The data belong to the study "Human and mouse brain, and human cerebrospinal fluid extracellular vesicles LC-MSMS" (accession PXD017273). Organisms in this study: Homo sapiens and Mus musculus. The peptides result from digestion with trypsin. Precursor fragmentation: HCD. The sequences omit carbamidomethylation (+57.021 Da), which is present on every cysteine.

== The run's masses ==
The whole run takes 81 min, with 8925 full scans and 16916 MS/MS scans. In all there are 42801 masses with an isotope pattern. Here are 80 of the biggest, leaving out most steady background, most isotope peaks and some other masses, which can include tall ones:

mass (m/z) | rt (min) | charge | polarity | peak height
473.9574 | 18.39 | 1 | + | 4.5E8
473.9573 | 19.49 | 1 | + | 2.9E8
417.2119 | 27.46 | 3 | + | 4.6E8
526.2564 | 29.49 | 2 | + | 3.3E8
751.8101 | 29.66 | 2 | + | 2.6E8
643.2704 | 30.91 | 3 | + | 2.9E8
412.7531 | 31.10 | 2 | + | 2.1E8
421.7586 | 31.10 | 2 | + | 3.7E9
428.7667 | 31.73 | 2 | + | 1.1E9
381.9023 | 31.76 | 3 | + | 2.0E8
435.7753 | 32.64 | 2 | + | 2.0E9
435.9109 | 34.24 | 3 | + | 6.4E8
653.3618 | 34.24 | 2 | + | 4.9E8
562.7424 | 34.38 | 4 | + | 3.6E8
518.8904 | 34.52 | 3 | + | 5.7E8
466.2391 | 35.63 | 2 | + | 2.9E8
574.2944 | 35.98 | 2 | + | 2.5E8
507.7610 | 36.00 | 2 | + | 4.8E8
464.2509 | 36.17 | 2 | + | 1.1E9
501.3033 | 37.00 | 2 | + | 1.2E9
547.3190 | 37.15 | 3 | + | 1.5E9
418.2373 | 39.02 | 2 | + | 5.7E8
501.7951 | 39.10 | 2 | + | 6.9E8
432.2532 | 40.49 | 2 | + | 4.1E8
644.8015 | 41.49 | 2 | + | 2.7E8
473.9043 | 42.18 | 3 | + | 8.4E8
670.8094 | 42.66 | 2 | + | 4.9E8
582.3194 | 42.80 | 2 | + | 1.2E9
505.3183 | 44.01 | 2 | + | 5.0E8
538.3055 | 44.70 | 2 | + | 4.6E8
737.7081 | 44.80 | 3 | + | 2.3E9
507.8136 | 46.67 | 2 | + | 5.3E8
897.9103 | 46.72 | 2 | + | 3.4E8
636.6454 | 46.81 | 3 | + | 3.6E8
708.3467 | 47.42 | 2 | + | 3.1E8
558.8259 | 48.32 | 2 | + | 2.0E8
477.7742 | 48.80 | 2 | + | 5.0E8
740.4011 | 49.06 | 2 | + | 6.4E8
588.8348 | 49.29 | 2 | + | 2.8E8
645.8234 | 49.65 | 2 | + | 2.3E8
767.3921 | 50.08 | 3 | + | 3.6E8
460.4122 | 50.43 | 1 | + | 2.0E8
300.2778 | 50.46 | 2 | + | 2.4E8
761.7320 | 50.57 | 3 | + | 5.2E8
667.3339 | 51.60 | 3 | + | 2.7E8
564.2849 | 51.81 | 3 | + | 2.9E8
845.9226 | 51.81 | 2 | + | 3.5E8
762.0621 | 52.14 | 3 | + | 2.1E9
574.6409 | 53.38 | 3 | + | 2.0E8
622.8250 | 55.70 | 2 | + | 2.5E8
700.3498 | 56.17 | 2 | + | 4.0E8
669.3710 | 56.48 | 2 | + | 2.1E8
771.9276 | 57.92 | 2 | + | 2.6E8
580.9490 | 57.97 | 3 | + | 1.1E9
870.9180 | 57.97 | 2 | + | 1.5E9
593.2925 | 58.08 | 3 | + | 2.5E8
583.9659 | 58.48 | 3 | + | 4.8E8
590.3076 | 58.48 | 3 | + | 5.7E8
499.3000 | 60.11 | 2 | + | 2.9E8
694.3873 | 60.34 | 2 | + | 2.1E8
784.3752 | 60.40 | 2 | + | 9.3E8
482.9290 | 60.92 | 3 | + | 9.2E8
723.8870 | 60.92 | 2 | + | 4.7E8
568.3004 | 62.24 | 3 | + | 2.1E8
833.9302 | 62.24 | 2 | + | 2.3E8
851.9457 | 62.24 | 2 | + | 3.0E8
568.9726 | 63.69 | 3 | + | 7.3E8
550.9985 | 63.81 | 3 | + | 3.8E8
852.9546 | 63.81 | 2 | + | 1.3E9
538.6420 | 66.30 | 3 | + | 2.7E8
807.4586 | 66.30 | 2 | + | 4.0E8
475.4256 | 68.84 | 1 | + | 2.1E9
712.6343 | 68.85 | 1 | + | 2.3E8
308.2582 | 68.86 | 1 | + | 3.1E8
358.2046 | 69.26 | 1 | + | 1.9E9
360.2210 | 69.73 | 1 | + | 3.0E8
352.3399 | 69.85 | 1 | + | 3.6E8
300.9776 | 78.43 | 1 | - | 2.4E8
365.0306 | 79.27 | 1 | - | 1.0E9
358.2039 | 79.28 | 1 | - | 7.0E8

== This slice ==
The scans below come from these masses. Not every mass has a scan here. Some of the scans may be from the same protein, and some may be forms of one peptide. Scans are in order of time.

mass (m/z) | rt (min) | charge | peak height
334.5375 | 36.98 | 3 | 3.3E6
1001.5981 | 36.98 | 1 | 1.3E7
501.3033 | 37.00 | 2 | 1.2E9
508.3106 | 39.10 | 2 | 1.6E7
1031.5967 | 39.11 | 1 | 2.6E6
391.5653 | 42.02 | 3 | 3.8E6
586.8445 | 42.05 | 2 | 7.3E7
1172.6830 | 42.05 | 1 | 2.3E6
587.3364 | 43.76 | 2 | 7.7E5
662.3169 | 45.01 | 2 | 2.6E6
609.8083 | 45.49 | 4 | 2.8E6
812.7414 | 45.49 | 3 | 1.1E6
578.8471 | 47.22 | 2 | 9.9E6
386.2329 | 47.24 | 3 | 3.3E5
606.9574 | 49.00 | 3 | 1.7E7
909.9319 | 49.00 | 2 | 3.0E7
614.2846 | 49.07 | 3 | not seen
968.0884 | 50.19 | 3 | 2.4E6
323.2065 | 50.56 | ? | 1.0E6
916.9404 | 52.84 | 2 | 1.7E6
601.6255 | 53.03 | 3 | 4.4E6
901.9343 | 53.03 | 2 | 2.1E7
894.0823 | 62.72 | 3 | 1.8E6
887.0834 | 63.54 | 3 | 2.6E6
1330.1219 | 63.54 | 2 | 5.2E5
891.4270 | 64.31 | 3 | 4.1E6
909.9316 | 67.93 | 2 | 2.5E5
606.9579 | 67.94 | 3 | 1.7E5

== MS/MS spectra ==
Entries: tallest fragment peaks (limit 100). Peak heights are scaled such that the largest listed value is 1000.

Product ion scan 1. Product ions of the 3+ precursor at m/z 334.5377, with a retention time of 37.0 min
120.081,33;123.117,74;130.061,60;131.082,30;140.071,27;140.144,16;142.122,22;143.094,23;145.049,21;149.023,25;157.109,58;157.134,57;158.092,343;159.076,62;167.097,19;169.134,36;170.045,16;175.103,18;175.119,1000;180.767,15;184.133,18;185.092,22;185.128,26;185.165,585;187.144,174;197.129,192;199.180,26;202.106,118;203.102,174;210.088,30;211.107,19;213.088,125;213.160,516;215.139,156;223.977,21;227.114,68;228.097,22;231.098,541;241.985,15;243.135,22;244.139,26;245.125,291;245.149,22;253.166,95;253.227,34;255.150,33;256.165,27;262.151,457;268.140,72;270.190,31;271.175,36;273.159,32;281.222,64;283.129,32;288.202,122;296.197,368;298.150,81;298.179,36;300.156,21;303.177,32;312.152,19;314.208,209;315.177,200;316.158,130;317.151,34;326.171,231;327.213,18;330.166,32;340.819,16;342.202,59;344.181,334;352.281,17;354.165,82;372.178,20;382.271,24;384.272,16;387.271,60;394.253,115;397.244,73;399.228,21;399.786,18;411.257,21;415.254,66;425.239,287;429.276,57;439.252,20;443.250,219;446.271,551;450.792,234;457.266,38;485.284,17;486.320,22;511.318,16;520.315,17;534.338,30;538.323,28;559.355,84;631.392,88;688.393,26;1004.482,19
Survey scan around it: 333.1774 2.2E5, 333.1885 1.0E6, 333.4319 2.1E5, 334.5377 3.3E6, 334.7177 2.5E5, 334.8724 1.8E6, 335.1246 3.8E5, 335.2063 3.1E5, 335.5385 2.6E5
Peak assignments:
175.119,y1+ +R
262.151,y2+ +S
167.097,y3++ +A
446.271,y4+ +I
559.355,y5+ +I
688.393,y6+ +E
213.160,b2+ +VL
314.208,b3+ +T
443.250,b4+ +E
157.109,y1-H2O+
158.092,y1-NH3+
244.139,y2-H2O+
245.125,y2-NH3+
315.177,y3-H2O+
316.158,y3-NH3+
271.175,y5-H2O++
296.197,b3-H2O+
425.239,b4-H2O+
538.323,b5-H2O+
185.165,a2+
415.254,a4+
131.082,internal AS-CO
157.134,internal IA-CO
159.076,internal AS
185.128,internal IA
187.144,internal LT-CO
197.129,internal LT-H2O
203.102,internal TE-CO
213.088,internal TE-H2O
215.139,internal LT
231.098,internal TE
243.135,internal EI
326.171,internal LTE-H2O
344.181,internal LTE
457.266,internal LTEI
Rank 1: VLTEIIASR (confidence 99%)

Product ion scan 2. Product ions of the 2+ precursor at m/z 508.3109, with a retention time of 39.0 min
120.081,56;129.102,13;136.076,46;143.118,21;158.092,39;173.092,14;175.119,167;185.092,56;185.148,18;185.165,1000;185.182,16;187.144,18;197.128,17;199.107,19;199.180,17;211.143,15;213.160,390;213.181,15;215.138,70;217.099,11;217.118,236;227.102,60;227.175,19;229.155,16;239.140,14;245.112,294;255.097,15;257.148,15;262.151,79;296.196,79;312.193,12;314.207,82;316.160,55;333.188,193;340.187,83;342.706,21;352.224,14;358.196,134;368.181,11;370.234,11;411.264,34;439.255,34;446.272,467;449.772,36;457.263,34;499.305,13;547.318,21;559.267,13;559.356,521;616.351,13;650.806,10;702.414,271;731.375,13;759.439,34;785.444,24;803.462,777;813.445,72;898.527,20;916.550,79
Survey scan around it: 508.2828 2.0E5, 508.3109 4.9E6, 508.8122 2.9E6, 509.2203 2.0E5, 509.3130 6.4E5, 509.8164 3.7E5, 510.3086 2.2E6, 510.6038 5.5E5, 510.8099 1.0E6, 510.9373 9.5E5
Relative to scan 1, the neutral mass is about 14.02 Da heavier. Shared peaks include scan 1's b2+, b3+, y1+, y2+, y4+ and y5+. Shifted by that mass: scan 1's b4+ to 457.263, y6+ to 702.414.
Peak assignments:
175.119,y1+ +R
262.151,y2+ +S
333.188,y3+ +A
446.272,y4+ +I
559.356,y5+ +I
702.414,y6+ +E[Methyl]
803.462,y7+ +T
916.550,y8+ +L
213.160,b2+ +VL
314.207,b3+ +T
457.263,b4+ +E[Methyl]
158.092,y1-NH3+
316.160,y3-NH3+
342.706,y6-H2O++
785.444,y7-H2O+
898.527,y8-H2O+
449.772,y8-H2O++
296.196,b3-H2O+
439.255,b4-H2O+
185.165,a2+
499.305,p-H2O++
187.144,internal LT-CO
197.128,internal LT-H2O
199.180,internal II-CO
215.138,internal LT
217.118,internal TE[Methyl]-CO
227.102,internal TE[Methyl]-H2O
227.175,internal II
229.155,internal E[Methyl]I-CO
239.140,internal E[Methyl]I-H2O
245.112,internal TE[Methyl]
257.148,internal E[Methyl]I
340.187,internal LTE[Methyl]-H2O
352.224,internal E[Methyl]II-H2O
358.196,internal LTE[Methyl]
370.234,internal E[Methyl]II
Rank 1: VLTE[Methyl]IIASR (confidence 90%)

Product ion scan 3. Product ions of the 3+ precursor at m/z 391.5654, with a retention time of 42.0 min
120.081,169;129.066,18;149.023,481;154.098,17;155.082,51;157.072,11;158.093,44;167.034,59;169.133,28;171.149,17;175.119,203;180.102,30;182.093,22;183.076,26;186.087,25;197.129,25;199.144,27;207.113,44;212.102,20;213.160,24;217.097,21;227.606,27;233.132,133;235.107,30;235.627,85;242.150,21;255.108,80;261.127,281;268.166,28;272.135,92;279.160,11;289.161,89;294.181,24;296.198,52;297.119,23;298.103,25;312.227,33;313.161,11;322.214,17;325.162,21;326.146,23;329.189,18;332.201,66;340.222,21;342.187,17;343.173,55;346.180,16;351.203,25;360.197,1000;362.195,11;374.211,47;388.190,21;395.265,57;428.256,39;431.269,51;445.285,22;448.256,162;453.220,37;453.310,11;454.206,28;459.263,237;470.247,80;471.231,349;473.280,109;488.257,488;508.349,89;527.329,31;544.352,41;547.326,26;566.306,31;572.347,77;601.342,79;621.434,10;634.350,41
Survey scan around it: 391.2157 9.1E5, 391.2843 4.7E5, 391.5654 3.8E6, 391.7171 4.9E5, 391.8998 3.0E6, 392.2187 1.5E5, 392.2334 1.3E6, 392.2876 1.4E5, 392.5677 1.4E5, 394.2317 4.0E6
Peak assignments:
175.119,y1+ +R
289.161,y2+ +N
488.257,y4+ +QA
601.342,y5+ +L
261.127,b2+ +M[Oxidation]L
360.197,b3+ +V
459.263,b4+ +V
572.347,b5+ +L
158.093,y1-NH3+
272.135,y2-NH3+
343.173,y3-NH3+
470.247,y4-H2O+
471.231,y4-NH3+
197.129,b2-CH4SO+
296.198,b3-CH4SO+
342.187,b3-H2O+
395.265,b4-CH4SO+
508.349,b5-CH4SO+
621.434,b6-CH4SO+
233.132,a2+
332.201,a3+
431.269,a4+
544.352,a5+
171.149,internal VV-CO
186.087,internal AN
199.144,internal VV
213.160,internal LV
242.150,internal LQ
312.227,internal LVV
Rank 1: M[Oxidation]LVVLLQANR (confidence 99%)

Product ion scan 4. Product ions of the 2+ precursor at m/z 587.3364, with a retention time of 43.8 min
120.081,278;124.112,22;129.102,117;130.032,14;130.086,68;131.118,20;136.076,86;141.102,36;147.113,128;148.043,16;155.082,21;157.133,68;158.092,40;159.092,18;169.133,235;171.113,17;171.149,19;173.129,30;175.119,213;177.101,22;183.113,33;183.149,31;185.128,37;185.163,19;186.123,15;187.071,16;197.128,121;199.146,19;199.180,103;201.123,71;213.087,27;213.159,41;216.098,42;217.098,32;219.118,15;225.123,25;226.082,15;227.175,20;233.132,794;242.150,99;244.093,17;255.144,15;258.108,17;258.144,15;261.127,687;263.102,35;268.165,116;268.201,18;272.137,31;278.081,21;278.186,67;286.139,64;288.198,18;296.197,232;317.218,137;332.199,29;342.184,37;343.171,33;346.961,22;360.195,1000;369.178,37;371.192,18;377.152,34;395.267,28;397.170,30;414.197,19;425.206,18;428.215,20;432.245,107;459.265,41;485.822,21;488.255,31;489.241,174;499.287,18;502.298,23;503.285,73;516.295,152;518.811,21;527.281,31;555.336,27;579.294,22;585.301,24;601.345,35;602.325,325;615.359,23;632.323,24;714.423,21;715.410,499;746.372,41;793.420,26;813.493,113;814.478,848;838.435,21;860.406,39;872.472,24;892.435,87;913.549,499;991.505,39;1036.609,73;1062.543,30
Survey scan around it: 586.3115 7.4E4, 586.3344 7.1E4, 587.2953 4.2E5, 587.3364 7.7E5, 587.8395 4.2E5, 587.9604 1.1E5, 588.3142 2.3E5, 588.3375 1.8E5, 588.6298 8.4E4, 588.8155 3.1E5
Relative to scan 3, this peptide measures about 0.98 Da heavier. Recurring here: that scan's b2+, b3+, b4+ and y1+. Shifted by that mass: that scan's y4+ to 489.241, y5+ to 602.325.
Peak assignments:
175.119,y1+ +R
489.241,y4+ +QAN[Deamidated]
602.325,y5+ +L
715.410,y6+ +L
814.478,y7+ +V
913.549,y8+ +V
261.127,b2+ +M[Oxidation]L
360.195,b3+ +V
459.265,b4+ +V
813.493,b7+ +LLQ
158.092,y1-NH3+
272.137,y2-H2O+
343.171,y3-H2O+
585.301,y5-NH3+
197.128,b2-CH4SO+
296.197,b3-CH4SO+
342.184,b3-H2O+
395.267,b4-CH4SO+
233.132,a2+
332.199,a3+
555.336,p-CH4SO++
171.149,internal VV-CO
185.163,internal LV-CO
187.071,internal AN[Deamidated]
199.146,internal VV
199.180,internal LL-CO
213.159,internal LV
227.175,internal LL
242.150,internal LQ
428.215,internal LQAN[Deamidated]
Rank 1: M[Oxidation]LVVLLQAN[Deamidated]R (confidence 90%)

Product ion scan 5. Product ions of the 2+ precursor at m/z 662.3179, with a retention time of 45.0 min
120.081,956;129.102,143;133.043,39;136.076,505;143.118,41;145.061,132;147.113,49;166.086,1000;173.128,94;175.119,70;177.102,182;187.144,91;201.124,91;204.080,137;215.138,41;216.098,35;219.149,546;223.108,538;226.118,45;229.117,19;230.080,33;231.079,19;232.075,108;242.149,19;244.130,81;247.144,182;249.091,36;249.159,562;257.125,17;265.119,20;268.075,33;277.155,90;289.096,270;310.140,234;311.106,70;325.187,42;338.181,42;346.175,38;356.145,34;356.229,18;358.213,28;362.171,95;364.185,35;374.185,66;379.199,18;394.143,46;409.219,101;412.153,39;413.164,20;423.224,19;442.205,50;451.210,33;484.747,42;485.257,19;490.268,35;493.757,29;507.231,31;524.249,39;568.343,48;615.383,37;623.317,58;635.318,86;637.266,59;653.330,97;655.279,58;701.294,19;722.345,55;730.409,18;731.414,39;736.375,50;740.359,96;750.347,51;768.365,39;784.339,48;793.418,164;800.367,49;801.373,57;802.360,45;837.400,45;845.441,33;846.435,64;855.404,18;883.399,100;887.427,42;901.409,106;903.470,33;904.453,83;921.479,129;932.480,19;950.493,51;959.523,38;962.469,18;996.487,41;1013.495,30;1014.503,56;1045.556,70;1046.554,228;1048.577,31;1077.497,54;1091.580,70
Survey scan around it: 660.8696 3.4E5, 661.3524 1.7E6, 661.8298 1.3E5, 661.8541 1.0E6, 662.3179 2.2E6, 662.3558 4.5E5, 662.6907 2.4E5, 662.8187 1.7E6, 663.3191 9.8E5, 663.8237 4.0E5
Peak assignments:
166.086,y1+ +F
223.108,y2+ +G
310.140,y3+ +S
423.224,y4+ +I
962.469,y8+
1077.497,y9+ +D
247.144,b2+ +VF
362.171,b3+ +D
490.268,b4+ +K
653.330,b5+ +Y
800.367,b6+ +M[Oxidation]
901.409,b7+ +T
451.210,b7++
1014.503,b8+ +I
1013.495,y9-CH4SO+
635.318,b5-H2O+
883.399,b7-H2O+
442.205,b7-H2O++
950.493,b8-CH4SO+
996.487,b8-H2O+
219.149,a2+
145.061,internal SG
173.128,internal IS-CO
187.144,internal TI-CO
201.124,internal IS
215.138,internal TI
231.079,internal M[Oxidation]T-H2O
244.130,internal DK
249.091,internal M[Oxidation]T
311.106,internal YM[Oxidation]
394.143,internal YM[Oxidation]T-H2O
412.153,internal YM[Oxidation]T
120.081,immonium F
136.076,immonium Y
Rank 1: VFDKYM[Oxidation]TISGF (confidence 99%)

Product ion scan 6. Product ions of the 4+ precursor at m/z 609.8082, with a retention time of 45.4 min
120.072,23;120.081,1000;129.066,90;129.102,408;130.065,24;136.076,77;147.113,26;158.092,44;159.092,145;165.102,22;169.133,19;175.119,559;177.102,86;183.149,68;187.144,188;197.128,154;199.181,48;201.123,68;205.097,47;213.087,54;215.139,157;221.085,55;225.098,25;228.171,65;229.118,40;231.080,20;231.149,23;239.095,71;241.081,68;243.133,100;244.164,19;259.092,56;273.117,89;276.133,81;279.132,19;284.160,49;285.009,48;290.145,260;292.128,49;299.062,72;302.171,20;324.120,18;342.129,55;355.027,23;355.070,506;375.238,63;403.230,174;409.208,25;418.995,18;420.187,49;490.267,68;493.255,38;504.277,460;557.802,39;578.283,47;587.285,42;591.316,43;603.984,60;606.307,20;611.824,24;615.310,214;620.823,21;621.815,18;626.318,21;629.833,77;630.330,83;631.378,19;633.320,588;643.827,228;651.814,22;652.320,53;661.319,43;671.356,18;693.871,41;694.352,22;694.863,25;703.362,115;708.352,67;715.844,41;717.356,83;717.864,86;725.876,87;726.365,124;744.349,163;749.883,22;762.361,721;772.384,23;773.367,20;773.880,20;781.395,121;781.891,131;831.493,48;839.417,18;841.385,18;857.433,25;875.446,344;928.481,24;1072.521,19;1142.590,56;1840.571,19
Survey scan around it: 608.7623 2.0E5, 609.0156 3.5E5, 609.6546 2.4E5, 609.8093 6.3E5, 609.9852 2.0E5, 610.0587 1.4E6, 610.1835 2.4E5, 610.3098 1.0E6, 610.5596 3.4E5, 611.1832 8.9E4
Peak assignments:
175.119,y1+ +R
290.145,y2+ +D
403.230,y3+ +I
504.277,y4+ +T
633.320,y5+ +E
762.361,y6+ +E
875.446,y7+ +I
228.171,b2+ +KV
375.238,b3+ +F
490.267,b4+ +D
1142.590,b9+
615.310,b10++ +S
643.827,b11++ +G
717.356,b12++ +F
781.395,b13++ +Q
158.092,y1-NH3+
273.117,y2-NH3+
744.349,y6-H2O+
857.433,y7-H2O+
493.255,y8-H2O++
606.307,b10-H2O++
708.352,b12-H2O++
772.384,b13-H2O++
177.102,internal GF-CO
187.144,internal TI-CO
197.128,internal TI-H2O
201.123,internal IS
205.097,internal GF
215.139,internal TI
229.118,internal ID
241.081,internal EE-H2O
243.133,internal IE
259.092,internal EE
276.133,internal FQ
284.160,internal TIS-H2O
292.128,internal SGF
302.171,internal TIS
420.187,internal SGFQ
120.081,immonium F
136.076,immonium Y
717.864,b12++ isotope
781.891,b13++ isotope
Rank 1: KVFDKYM[Oxidation]TISGFQIEETIDR (confidence 99%)

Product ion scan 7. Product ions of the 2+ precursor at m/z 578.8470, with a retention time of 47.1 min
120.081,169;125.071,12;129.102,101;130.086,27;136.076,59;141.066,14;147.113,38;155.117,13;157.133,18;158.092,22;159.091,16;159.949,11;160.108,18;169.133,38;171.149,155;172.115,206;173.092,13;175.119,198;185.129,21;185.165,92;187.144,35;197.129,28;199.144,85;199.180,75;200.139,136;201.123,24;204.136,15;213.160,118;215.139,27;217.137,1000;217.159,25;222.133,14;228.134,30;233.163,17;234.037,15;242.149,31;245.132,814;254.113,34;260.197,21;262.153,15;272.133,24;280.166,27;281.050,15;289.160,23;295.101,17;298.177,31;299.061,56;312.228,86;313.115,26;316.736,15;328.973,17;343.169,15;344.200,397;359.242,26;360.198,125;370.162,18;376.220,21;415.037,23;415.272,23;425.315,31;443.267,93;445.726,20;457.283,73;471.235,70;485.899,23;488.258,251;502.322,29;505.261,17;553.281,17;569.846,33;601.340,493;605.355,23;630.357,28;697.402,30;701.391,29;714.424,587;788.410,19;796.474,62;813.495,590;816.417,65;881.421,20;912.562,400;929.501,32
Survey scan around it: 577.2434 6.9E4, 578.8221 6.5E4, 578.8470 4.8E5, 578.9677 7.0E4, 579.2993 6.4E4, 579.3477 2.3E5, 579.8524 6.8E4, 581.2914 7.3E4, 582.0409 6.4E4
Compared with scan 3, this peptide measures about 15.99 Da lighter. The peaks in common include scan 3's y1+, y2+, y4+ and y5+. Shifted by that mass: scan 3's b2+ to 245.132, b3+ to 344.200, b4+ to 443.267.
Peak assignments:
175.119,y1+ +R
289.160,y2+ +N
360.198,y3+ +A
488.258,y4+ +Q
601.340,y5+ +L
714.424,y6+ +L
813.495,y7+ +V
912.562,y8+ +V
245.132,b2+ +ML
344.200,b3+ +V
443.267,b4+ +V
158.092,y1-NH3+
272.133,y2-NH3+
343.169,y3-NH3+
471.235,y4-NH3+
697.402,y6-NH3+
796.474,y7-NH3+
217.137,a2+
415.272,a4+
569.846,p-H2O++
171.149,internal VV-CO
185.165,internal LV-CO
199.144,internal VV
213.160,internal LV
242.149,internal LQ
312.228,internal LVV
425.315,internal LVVL
Rank 1: MLVVLLQANR (confidence 99%)

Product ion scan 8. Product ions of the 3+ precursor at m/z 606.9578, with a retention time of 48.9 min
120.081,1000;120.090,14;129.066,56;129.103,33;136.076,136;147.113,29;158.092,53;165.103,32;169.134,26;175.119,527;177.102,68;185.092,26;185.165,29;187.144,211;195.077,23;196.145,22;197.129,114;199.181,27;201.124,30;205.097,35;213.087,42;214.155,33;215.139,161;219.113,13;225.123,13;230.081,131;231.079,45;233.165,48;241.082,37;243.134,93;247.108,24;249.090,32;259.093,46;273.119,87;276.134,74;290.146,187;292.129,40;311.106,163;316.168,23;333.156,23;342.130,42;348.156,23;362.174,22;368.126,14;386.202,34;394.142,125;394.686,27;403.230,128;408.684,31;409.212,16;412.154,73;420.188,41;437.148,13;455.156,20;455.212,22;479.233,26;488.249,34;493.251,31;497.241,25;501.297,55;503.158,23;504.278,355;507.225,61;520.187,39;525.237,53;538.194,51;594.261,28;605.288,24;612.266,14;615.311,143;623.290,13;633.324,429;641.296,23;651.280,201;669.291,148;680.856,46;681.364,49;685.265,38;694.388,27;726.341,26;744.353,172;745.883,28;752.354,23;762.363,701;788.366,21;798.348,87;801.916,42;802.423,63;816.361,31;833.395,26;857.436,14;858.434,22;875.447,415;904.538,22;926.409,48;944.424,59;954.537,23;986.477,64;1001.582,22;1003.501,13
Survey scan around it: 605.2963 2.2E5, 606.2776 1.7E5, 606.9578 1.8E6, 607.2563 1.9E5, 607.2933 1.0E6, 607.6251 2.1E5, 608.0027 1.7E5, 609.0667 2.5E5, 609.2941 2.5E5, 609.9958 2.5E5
Against scan 6, this peptide measures about 617.35 Da lighter. Shared peaks include scan 6's y1+, y2+, y3+, y4+, y5+, y6+ and y7+. Moved by the same mass: scan 6's b9+ to 525.237 (b4+ here).
Peak assignments:
175.119,y1+ +R
290.146,y2+ +D
403.230,y3+ +I
504.278,y4+ +T
633.324,y5+ +E
762.363,y6+ +E
875.447,y7+ +I
1003.501,y8+ +Q
311.106,b2+ +YM[Oxidation]
412.154,b3+ +T
525.237,b4+ +I
612.266,b5+ +S
669.291,b6+ +G
816.361,b7+ +F
944.424,b8+ +Q
158.092,y1-NH3+
273.119,y2-NH3+
386.202,y3-NH3+
615.311,y5-H2O+
744.353,y6-H2O+
857.436,y7-H2O+
986.477,y8-NH3+
493.251,y8-H2O++
745.883,y13-H2O++
247.108,b2-CH4SO+
348.156,b3-CH4SO+
394.142,b3-H2O+
507.225,b4-H2O+
594.261,b5-H2O+
651.280,b6-H2O+
798.348,b7-H2O+
926.409,b8-H2O+
497.241,a4+
641.296,a6+
788.366,a7+
177.102,internal GF-CO
187.144,internal TI-CO
197.129,internal TI-H2O
201.124,internal IS
205.097,internal GF
215.139,internal TI
225.123,internal IE-H2O
231.079,internal M[Oxidation]T-H2O
241.082,internal EE-H2O
243.134,internal IE
249.090,internal M[Oxidation]T
259.093,internal EE
276.134,internal FQ
292.129,internal SGF
333.156,internal GFQ
362.174,internal M[Oxidation]TI
420.188,internal SGFQ
120.081,immonium F
136.076,immonium Y
Rank 1: YM[Oxidation]TISGFQIEETIDR (confidence 99%)

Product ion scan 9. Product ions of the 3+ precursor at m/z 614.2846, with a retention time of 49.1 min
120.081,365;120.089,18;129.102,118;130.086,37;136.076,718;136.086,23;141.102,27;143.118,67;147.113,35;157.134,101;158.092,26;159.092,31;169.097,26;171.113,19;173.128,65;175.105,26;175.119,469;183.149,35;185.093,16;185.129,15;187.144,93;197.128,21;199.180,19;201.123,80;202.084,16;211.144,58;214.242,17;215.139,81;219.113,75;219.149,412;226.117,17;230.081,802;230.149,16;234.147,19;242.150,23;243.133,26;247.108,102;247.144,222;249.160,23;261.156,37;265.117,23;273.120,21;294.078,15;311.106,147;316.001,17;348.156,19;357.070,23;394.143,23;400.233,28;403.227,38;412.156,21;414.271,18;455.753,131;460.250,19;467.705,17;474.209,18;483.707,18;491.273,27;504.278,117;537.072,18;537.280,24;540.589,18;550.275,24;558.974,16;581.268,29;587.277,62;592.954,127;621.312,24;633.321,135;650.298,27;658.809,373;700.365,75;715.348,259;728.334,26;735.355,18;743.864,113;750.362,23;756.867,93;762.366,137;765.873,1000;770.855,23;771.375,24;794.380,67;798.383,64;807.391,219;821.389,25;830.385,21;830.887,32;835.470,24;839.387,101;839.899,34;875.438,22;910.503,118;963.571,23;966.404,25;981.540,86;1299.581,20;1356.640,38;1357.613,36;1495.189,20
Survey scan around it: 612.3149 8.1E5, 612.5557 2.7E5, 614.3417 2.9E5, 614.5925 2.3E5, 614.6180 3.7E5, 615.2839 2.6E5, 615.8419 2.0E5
Peak assignments: nothing assigned
Rank 1: none found

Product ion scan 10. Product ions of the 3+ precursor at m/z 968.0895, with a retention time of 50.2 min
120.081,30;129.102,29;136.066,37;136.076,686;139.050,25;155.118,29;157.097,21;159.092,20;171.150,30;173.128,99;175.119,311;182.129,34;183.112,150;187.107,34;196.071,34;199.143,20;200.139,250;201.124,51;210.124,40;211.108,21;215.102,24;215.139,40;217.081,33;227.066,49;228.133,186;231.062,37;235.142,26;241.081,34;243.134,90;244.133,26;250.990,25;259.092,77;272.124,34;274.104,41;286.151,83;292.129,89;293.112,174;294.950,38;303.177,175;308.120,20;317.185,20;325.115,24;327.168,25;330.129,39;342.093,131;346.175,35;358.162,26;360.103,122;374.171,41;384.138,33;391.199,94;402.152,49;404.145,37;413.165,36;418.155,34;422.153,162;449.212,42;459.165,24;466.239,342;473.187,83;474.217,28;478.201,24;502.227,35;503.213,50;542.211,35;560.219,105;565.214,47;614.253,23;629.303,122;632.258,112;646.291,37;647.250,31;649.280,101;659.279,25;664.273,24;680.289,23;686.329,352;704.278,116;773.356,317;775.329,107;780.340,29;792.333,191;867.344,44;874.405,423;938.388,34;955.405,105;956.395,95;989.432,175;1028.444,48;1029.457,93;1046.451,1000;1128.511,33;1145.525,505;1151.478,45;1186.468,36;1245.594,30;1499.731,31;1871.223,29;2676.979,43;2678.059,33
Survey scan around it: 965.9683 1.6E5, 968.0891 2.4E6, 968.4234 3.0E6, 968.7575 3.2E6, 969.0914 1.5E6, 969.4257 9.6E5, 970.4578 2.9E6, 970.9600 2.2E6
Peak assignments:
175.119,y1+ +R
303.177,y2+ +Q
466.239,y3+ +Y
629.303,y4+ +Y
686.329,y5+ +G
773.356,y6+ +S
874.405,y7+ +T
989.432,y8+ +D
1046.451,y9+ +G
1145.525,y10+ +V
228.133,b2+ +QV
391.199,b3+ +Y
649.280,b5+ +EE
792.333,b6+ +E[Methyl]
955.405,b7+ +Y
286.151,y2-NH3+
449.212,y3-NH3+
1028.444,y9-H2O+
210.124,b2-H2O+
211.108,b2-NH3+
374.171,b3-NH3+
502.227,b4-H2O+
503.213,b4-NH3+
632.258,b5-NH3+
938.388,b7-NH3+
200.139,a2+
129.102,internal VG-CO
157.097,internal VG
171.150,internal VV-CO
173.128,internal SL-CO
183.112,internal SL-H2O
187.107,internal DV-CO
199.143,internal VV
201.124,internal SL
215.102,internal DV
215.139,internal LE-CO
217.081,internal DT
231.062,internal DD
241.081,internal EE-H2O
243.134,internal LE
259.092,internal EE
272.124,internal VGD
274.104,internal GDT
292.129,internal YQ
293.112,internal YE
330.129,internal DDV
342.093,internal EDD-H2O
358.162,internal LED
360.103,internal EDD
384.138,internal EEE[Methyl]-H2O
402.152,internal EEE[Methyl]
404.145,internal YEE-H2O
422.153,internal YEE
473.187,internal LEDD
565.214,internal YEEE[Methyl]
136.076,immonium Y
Rank 1: QVYEEE[Methyl]YGSSLEDDVVGDTSGYYQR (confidence 90%)

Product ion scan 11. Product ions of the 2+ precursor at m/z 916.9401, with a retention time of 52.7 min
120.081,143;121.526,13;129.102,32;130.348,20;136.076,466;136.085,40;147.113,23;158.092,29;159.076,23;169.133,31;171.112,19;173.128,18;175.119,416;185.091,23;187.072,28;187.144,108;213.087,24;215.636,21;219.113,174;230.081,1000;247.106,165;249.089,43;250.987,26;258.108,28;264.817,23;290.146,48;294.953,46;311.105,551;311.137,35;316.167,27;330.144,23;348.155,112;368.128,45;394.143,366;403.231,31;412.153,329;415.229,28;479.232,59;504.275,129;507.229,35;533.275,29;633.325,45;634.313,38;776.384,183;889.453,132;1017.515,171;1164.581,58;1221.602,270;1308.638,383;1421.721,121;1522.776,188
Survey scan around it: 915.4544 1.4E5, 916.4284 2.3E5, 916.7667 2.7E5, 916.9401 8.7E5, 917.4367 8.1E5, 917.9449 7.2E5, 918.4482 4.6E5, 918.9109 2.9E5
Against scan 8, the neutral mass is about 14.01 Da heavier. Recurring here: that scan's b2+, b3+, y1+, y2+, y3+, y4+ and y5+. Shifted by that mass: scan 8's y6+ to 776.384, y7+ to 889.453, y8+ to 1017.515.
Peak assignments:
175.119,y1+ +R
290.146,y2+ +D
403.231,y3+ +I
504.275,y4+ +T
633.325,y5+ +E
776.384,y6+ +E[Methyl]
889.453,y7+ +I
1017.515,y8+ +Q
1164.581,y9+ +F
1221.602,y10+ +G
1308.638,y11+ +S
1421.721,y12+ +I
1522.776,y13+ +T
311.105,b2+ +YM[Oxidation]
412.153,b3+ +T
158.092,y1-NH3+
247.106,b2-CH4SO+
348.155,b3-CH4SO+
394.143,b3-H2O+
507.229,b4-H2O+
249.089,internal M[Oxidation]T
120.081,immonium F
136.076,immonium Y
Rank 1: YM[Oxidation]TISGFQIE[Methyl]ETIDR (confidence 85%)

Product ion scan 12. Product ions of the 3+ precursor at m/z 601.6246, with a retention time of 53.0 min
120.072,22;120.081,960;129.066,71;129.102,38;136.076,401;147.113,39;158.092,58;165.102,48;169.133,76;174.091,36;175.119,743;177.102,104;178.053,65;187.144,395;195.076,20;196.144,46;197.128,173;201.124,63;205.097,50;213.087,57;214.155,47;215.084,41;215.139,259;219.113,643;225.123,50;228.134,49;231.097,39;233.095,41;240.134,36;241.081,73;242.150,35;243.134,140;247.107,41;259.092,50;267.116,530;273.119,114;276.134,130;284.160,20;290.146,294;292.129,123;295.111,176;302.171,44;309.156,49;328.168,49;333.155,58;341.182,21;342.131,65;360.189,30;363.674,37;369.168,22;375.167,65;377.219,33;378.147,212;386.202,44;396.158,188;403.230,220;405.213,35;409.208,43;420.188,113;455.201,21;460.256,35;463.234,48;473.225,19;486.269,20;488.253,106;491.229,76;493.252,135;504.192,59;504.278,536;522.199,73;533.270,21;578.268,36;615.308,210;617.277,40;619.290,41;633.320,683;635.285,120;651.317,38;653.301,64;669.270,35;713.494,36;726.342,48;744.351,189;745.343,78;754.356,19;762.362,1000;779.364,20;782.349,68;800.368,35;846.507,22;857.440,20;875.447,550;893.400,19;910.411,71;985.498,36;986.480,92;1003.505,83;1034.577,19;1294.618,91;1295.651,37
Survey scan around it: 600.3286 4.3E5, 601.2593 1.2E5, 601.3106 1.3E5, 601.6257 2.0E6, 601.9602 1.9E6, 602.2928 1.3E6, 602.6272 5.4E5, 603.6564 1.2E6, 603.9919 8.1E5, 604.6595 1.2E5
Relative to scan 8, the neutral mass is about 16.00 Da lighter. The peaks in common include that scan's y1+, y2+, y3+, y4+, y5+, y6+, y7+ and y8+. Moved by the same mass: that scan's b2+ to 295.111, b3+ to 396.158, b6+ to 653.301, b7+ to 800.368.
Peak assignments:
175.119,y1+ +R
290.146,y2+ +D
403.230,y3+ +I
504.278,y4+ +T
633.320,y5+ +E
762.362,y6+ +E
875.447,y7+ +I
1003.505,y8+ +Q
1294.618,y11+ +SGF
295.111,b2+ +YM
396.158,b3+ +T
653.301,b6+ +ISG
800.368,b7+ +F
158.092,y1-NH3+
273.119,y2-NH3+
386.202,y3-NH3+
486.269,y4-H2O+
615.308,y5-H2O+
744.351,y6-H2O+
745.343,y6-NH3+
857.440,y7-H2O+
985.498,y8-H2O+
986.480,y8-NH3+
493.252,y8-H2O++
378.147,b3-H2O+
491.229,b4-H2O+
578.268,b5-H2O+
635.285,b6-H2O+
782.349,b7-H2O+
910.411,b8-H2O+
267.116,a2+
177.102,internal GF-CO
187.144,internal TI-CO
197.128,internal TI-H2O
201.124,internal IS
205.097,internal GF
213.087,internal ET-H2O
214.155,internal QI-CO
215.084,internal MT-H2O
215.139,internal TI
225.123,internal IE-H2O
231.097,internal ET
233.095,internal MT
241.081,internal EE-H2O
242.150,internal QI
243.134,internal IE
259.092,internal EE
276.134,internal FQ
284.160,internal TIS-H2O
292.129,internal SGF
302.171,internal TIS
333.155,internal GFQ
405.213,internal ISGF
420.188,internal SGFQ
473.225,internal IEET
120.081,immonium F
136.076,immonium Y
Rank 1: YMTISGFQIEETIDR (confidence 99%)

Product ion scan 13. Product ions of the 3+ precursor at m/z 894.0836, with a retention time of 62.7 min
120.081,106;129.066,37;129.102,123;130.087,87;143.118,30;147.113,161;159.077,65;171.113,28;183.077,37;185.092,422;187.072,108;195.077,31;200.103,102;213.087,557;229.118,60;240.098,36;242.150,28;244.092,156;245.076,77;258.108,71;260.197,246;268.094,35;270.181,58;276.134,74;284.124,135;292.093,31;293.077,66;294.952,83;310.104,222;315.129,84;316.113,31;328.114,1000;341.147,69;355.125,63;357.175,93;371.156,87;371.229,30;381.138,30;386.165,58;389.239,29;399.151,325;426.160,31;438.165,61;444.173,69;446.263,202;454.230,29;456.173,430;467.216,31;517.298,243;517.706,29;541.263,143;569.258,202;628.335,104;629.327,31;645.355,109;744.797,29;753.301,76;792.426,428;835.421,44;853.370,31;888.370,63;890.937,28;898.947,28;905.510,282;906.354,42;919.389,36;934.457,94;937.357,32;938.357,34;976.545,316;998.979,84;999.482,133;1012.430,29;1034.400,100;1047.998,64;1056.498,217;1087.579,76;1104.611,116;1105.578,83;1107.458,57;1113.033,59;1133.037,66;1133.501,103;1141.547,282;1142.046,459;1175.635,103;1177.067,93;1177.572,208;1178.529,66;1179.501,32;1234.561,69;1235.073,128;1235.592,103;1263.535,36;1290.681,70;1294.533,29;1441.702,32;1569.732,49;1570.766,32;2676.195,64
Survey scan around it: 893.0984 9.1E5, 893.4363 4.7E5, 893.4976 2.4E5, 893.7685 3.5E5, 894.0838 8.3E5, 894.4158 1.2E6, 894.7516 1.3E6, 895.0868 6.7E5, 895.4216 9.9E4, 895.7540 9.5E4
Peak assignments:
147.113,y1+ +K
260.197,y2+ +L
389.239,y3+ +E
446.263,y4+ +G
517.298,y5+ +A
645.355,y6+ +Q
792.426,y7+ +F
905.510,y8+ +L
976.545,y9+ +A
1104.611,y10+ +Q
1175.635,y11+ +A
1290.681,y12+ +D
1569.732,y14+ +E[Cation:Na]Q
898.947,y16++ +QV
934.457,y17++ +A
998.979,y18++ +E
1056.498,y19++ +D
1113.033,y20++ +I
1141.547,y21++ +G
1177.067,y22++ +A
213.087,b2+ +DP
328.114,b3+ +D
399.151,b4+ +A
456.173,b5+ +G
569.258,b6+ +I
1012.430,b10+
129.102,y1-H2O+
130.087,y1-NH3+
371.229,y3-H2O+
628.335,y6-NH3+
1087.579,y10-NH3+
1047.998,y19-NH3++
1133.037,y21-NH3++
195.077,b2-H2O+
310.104,b3-H2O+
381.138,b4-H2O+
438.165,b5-H2O+
185.092,a2+
371.156,a4+
541.263,a6+
129.066,internal AG
143.118,internal GI-CO
159.077,internal DA-CO
171.113,internal GI
187.072,internal DA
200.103,internal AQ
229.118,internal ID
240.098,internal AGE-H2O
242.150,internal AGI
244.092,internal QD
245.076,internal DE
258.108,internal AGE
276.134,internal FQ
284.124,internal PDA
315.129,internal QDA
316.113,internal DEA
341.147,internal PDAG
357.175,internal DAGI
386.165,internal DAQA
444.173,internal DEAQ
454.230,internal PDAGI
120.081,immonium F
999.482,y18++ isotope
1142.046,y21++ isotope
1177.572,y22++ isotope
Rank 1: DPDAGIDEAQVEQDAQALFQAGELK and a sodium ion in place of a proton (+21.982 Da), position not fixed by the fragments (confidence 90%)

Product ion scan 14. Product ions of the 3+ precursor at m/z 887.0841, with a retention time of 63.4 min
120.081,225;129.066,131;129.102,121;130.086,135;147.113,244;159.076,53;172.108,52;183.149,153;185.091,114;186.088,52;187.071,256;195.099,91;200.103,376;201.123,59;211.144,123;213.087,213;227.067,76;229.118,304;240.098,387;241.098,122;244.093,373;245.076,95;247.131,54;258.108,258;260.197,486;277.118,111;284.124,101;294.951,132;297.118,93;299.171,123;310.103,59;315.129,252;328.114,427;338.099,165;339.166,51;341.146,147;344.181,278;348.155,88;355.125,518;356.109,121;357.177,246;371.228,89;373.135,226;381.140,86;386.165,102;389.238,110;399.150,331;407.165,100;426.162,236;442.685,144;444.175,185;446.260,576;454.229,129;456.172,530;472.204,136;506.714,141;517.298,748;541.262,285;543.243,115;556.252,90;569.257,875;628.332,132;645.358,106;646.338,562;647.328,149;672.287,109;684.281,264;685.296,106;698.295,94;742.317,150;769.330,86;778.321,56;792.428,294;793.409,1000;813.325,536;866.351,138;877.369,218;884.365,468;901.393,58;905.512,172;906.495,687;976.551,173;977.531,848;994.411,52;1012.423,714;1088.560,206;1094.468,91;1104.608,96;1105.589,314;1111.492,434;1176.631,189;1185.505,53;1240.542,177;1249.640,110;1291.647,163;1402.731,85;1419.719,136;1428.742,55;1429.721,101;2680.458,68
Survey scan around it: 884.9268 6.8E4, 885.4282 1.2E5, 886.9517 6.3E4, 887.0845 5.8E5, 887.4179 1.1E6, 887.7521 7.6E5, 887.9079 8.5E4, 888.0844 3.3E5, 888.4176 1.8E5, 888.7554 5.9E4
Compared with scan 13, the neutral mass is about 21.00 Da lighter. Shared peaks include that scan's b5+, b6+, b10+, y1+, y2+, y3+, y4+ and y5+.
Peak assignments:
147.113,y1+ +K
260.197,y2+ +L
389.238,y3+ +E
446.260,y4+ +G
517.298,y5+ +A
646.338,y6+ +Q[Deamidated]
793.409,y7+ +F
906.495,y8+ +L
977.531,y9+ +A
1105.589,y10+ +Q
1176.631,y11+ +A
1291.647,y12+ +D
1419.719,y13+ +Q
213.087,b2+ +DP
328.114,b3+ +D
399.150,b4+ +A
456.172,b5+ +G
569.257,b6+ +I
684.281,b7+ +D
813.325,b8+ +E
884.365,b9+ +A
1012.423,b10+ +Q
1111.492,b11+ +V
1240.542,b12+ +E
129.102,y1-H2O+
130.086,y1-NH3+
371.228,y3-H2O+
628.332,y6-H2O+
1088.560,y10-NH3+
310.103,b3-H2O+
381.140,b4-H2O+
866.351,b9-H2O+
994.411,b10-H2O+
1094.468,b11-NH3+
185.091,a2+
541.262,a6+
129.066,internal AG
159.076,internal DA-CO
172.108,internal AQ-CO
187.071,internal DA
200.103,internal AQ
201.123,internal ID-CO
227.067,internal DE-H2O
229.118,internal ID
240.098,internal EQ-H2O
244.093,internal QD
245.076,internal DE
258.108,internal EQ
277.118,internal FQ[Deamidated]
284.124,internal PDA
299.171,internal AQV
315.129,internal QDA
339.166,internal QVE-H2O
341.146,internal PDAG
348.155,internal FQ[Deamidated]A
355.125,internal EQD-H2O
357.177,internal QVE
373.135,internal EQD
386.165,internal DAQA
444.175,internal DEAQ
454.229,internal PDAGI
472.204,internal VEQD
120.081,immonium F
Rank 1: DPDAGIDEAQVEQDAQALFQ[Deamidated]AGELK (confidence 95%)

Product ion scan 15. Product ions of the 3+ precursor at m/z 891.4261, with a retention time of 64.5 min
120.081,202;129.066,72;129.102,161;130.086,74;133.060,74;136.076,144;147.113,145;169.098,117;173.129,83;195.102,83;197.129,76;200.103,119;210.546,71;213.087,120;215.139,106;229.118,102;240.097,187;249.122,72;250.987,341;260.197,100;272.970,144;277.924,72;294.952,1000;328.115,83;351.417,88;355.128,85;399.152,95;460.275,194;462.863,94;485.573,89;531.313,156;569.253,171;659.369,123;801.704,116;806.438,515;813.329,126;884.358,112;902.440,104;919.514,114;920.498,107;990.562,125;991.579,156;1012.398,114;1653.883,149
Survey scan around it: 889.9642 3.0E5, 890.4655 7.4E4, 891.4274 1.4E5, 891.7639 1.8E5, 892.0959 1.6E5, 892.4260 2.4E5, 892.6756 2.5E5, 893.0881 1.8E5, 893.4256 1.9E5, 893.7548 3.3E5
Compared with scan 13, this peptide measures about 7.97 Da lighter. Recurring here: scan 13's b2+, b3+, b4+, b6+, y1+ and y2+.
Peak assignments:
147.113,y1+ +K
260.197,y2+ +L
460.275,y4+ +GE[Methyl]
531.313,y5+ +A
659.369,y6+ +Q
806.438,y7+ +F
919.514,y8+ +L
990.562,y9+ +A
213.087,b2+ +DP
328.115,b3+ +D
399.152,b4+ +A
569.253,b6+ +GI
813.329,b8+ +DE
884.358,b9+ +A
129.102,y1-H2O+
130.086,y1-NH3+
120.081,immonium F
Rank 1: DPDAGIDEAQVEQDAQALFQAGE[Methyl]LK (confidence 85%)

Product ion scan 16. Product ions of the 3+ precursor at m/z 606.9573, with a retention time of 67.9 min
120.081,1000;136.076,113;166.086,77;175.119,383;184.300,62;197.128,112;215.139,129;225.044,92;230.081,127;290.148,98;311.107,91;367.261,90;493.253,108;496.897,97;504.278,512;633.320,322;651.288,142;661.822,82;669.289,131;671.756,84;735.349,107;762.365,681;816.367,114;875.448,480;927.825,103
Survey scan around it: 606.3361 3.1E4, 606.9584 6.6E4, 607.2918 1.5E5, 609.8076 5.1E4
Same precursor as scan 8, but 19 min later. Shared peaks include scan 8's b6+, b7+, y1+, y2+, y4+, y5+, y6+ and y7+.
Peak assignments:
175.119,y1+ +R
290.148,y2+ +D
504.278,y4+ +TI
633.320,y5+ +E
762.365,y6+ +E
875.448,y7+ +I
311.107,b2+ +YM[Oxidation]
669.289,b6+
816.367,b7+ +F
493.253,y8-H2O++
651.288,b6-H2O+
197.128,internal TI-H2O
215.139,internal TI
120.081,immonium F
136.076,immonium Y
Rank 1: YM[Oxidation]TISGFQIEETIDR (confidence 99%)

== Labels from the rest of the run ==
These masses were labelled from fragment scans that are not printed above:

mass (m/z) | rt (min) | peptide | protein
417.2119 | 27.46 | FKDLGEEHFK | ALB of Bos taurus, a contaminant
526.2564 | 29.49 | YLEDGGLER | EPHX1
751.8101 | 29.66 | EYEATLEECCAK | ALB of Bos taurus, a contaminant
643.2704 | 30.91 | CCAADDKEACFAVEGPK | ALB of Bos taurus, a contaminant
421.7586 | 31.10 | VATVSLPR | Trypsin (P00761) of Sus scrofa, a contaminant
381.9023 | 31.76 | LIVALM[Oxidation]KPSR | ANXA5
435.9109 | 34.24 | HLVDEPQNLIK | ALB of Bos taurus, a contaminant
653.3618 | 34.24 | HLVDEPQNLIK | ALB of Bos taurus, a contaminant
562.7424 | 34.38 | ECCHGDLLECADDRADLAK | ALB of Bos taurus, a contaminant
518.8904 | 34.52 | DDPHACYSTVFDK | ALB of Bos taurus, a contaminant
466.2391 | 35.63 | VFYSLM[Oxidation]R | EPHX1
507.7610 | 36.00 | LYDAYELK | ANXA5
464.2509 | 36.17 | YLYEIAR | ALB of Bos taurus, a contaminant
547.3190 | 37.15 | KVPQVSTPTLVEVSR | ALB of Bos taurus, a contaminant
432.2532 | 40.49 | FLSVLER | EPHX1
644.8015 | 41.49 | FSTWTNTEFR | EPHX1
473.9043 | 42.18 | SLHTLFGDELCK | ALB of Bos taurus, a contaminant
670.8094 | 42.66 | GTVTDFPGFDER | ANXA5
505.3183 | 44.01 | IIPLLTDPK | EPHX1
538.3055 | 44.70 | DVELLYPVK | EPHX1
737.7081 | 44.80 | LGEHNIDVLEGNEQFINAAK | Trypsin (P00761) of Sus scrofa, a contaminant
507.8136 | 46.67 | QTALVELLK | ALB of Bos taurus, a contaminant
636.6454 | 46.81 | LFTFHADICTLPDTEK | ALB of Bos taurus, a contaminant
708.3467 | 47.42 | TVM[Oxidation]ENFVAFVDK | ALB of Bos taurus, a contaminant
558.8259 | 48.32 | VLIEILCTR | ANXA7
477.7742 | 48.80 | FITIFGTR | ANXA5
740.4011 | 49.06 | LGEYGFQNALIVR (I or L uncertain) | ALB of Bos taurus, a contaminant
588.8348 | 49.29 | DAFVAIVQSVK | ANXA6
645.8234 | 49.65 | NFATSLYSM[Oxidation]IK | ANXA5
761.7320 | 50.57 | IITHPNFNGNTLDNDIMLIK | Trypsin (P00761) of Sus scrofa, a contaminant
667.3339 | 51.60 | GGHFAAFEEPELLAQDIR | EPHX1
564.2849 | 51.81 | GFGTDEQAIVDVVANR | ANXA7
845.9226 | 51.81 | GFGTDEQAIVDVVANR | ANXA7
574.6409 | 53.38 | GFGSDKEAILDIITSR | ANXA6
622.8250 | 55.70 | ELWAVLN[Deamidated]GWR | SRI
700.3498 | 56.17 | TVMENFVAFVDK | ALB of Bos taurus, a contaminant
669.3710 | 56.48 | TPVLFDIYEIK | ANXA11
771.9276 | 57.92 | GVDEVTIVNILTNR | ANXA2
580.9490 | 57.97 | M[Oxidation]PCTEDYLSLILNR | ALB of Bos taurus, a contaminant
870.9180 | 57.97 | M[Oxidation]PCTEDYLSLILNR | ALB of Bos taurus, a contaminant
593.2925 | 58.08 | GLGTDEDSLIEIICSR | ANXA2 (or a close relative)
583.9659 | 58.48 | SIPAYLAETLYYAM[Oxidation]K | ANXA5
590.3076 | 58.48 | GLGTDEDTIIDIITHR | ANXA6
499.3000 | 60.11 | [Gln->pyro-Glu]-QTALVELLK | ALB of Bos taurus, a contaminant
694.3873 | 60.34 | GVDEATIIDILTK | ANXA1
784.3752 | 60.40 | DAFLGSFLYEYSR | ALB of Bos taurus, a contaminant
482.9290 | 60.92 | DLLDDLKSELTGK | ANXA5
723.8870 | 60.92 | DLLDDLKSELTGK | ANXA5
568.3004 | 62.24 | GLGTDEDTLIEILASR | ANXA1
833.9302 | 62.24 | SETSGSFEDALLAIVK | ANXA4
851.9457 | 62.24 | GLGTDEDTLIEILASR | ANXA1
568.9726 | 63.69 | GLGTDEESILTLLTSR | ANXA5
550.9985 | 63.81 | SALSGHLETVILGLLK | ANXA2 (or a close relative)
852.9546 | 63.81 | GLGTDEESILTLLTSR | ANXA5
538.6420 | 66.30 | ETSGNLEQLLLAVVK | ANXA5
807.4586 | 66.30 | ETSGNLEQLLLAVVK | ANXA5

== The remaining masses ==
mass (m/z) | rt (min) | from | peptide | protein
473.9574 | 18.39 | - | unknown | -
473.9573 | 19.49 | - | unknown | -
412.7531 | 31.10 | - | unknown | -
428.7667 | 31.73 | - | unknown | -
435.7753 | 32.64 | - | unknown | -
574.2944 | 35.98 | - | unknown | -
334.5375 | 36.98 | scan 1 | VLTEIIASR | ANXA5
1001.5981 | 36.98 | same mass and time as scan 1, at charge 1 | VLTEIIASR | ANXA5
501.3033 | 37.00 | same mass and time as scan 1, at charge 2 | VLTEIIASR | ANXA5
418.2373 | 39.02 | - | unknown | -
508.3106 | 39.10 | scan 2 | VLTE[Methyl]IIASR | ANXA5
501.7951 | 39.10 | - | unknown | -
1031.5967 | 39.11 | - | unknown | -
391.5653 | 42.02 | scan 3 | M[Oxidation]LVVLLQANR | ANXA5
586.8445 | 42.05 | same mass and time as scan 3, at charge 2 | M[Oxidation]LVVLLQANR | ANXA5
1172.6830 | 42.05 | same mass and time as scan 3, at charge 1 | M[Oxidation]LVVLLQANR | ANXA5
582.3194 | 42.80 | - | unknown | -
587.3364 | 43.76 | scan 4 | M[Oxidation]LVVLLQAN[Deamidated]R | ANXA5
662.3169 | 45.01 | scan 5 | VFDKYM[Oxidation]TISGF | ANXA5
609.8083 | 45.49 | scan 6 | KVFDKYM[Oxidation]TISGFQIEETIDR | ANXA5
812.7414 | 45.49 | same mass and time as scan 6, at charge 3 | KVFDKYM[Oxidation]TISGFQIEETIDR | ANXA5
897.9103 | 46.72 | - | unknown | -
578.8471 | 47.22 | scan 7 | MLVVLLQANR | ANXA5
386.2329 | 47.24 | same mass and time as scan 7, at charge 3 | MLVVLLQANR | ANXA5
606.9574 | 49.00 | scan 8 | YM[Oxidation]TISGFQIEETIDR | ANXA5
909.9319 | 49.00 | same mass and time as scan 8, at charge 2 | YM[Oxidation]TISGFQIEETIDR | ANXA5
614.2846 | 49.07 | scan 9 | unknown | -
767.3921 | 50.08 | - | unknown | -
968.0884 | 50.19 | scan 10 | QVYEEE[Methyl]YGSSLEDDVVGDTSGYYQR | ANXA5
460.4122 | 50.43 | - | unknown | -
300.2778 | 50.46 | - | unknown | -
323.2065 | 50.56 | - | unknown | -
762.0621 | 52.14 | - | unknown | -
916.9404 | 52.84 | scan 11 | YM[Oxidation]TISGFQIE[Methyl]ETIDR | ANXA5
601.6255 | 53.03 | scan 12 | YMTISGFQIEETIDR | ANXA5
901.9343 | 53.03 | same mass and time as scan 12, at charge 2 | YMTISGFQIEETIDR | ANXA5
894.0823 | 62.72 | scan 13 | DPDAGIDEAQVEQDAQALFQAGELK plus a sodium ion in place of a proton (+21.982 Da), site not determined | ANXA5
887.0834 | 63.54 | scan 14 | DPDAGIDEAQVEQDAQALFQ[Deamidated]AGELK | ANXA5
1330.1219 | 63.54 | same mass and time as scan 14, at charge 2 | DPDAGIDEAQVEQDAQALFQ[Deamidated]AGELK | ANXA5
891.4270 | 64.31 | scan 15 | DPDAGIDEAQVEQDAQALFQAGE[Methyl]LK | ANXA5
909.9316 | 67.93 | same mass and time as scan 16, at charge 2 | YM[Oxidation]TISGFQIEETIDR | ANXA5
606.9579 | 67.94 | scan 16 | YM[Oxidation]TISGFQIEETIDR | ANXA5
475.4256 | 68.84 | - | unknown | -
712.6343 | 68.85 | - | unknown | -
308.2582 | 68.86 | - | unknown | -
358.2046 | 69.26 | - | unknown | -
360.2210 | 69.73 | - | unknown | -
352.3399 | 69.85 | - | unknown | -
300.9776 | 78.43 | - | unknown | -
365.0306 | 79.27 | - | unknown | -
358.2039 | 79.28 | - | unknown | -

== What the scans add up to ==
- Scans 1, 2, 3, 4, 5, 6, 7, 8, 10, 11, 12, 13, 14, 15 and 16: 7 peptides of Annexin A5 (ANXA5, P08758). These scans cover residues 109-117, 127-186 and 208-227 of its 320 residues.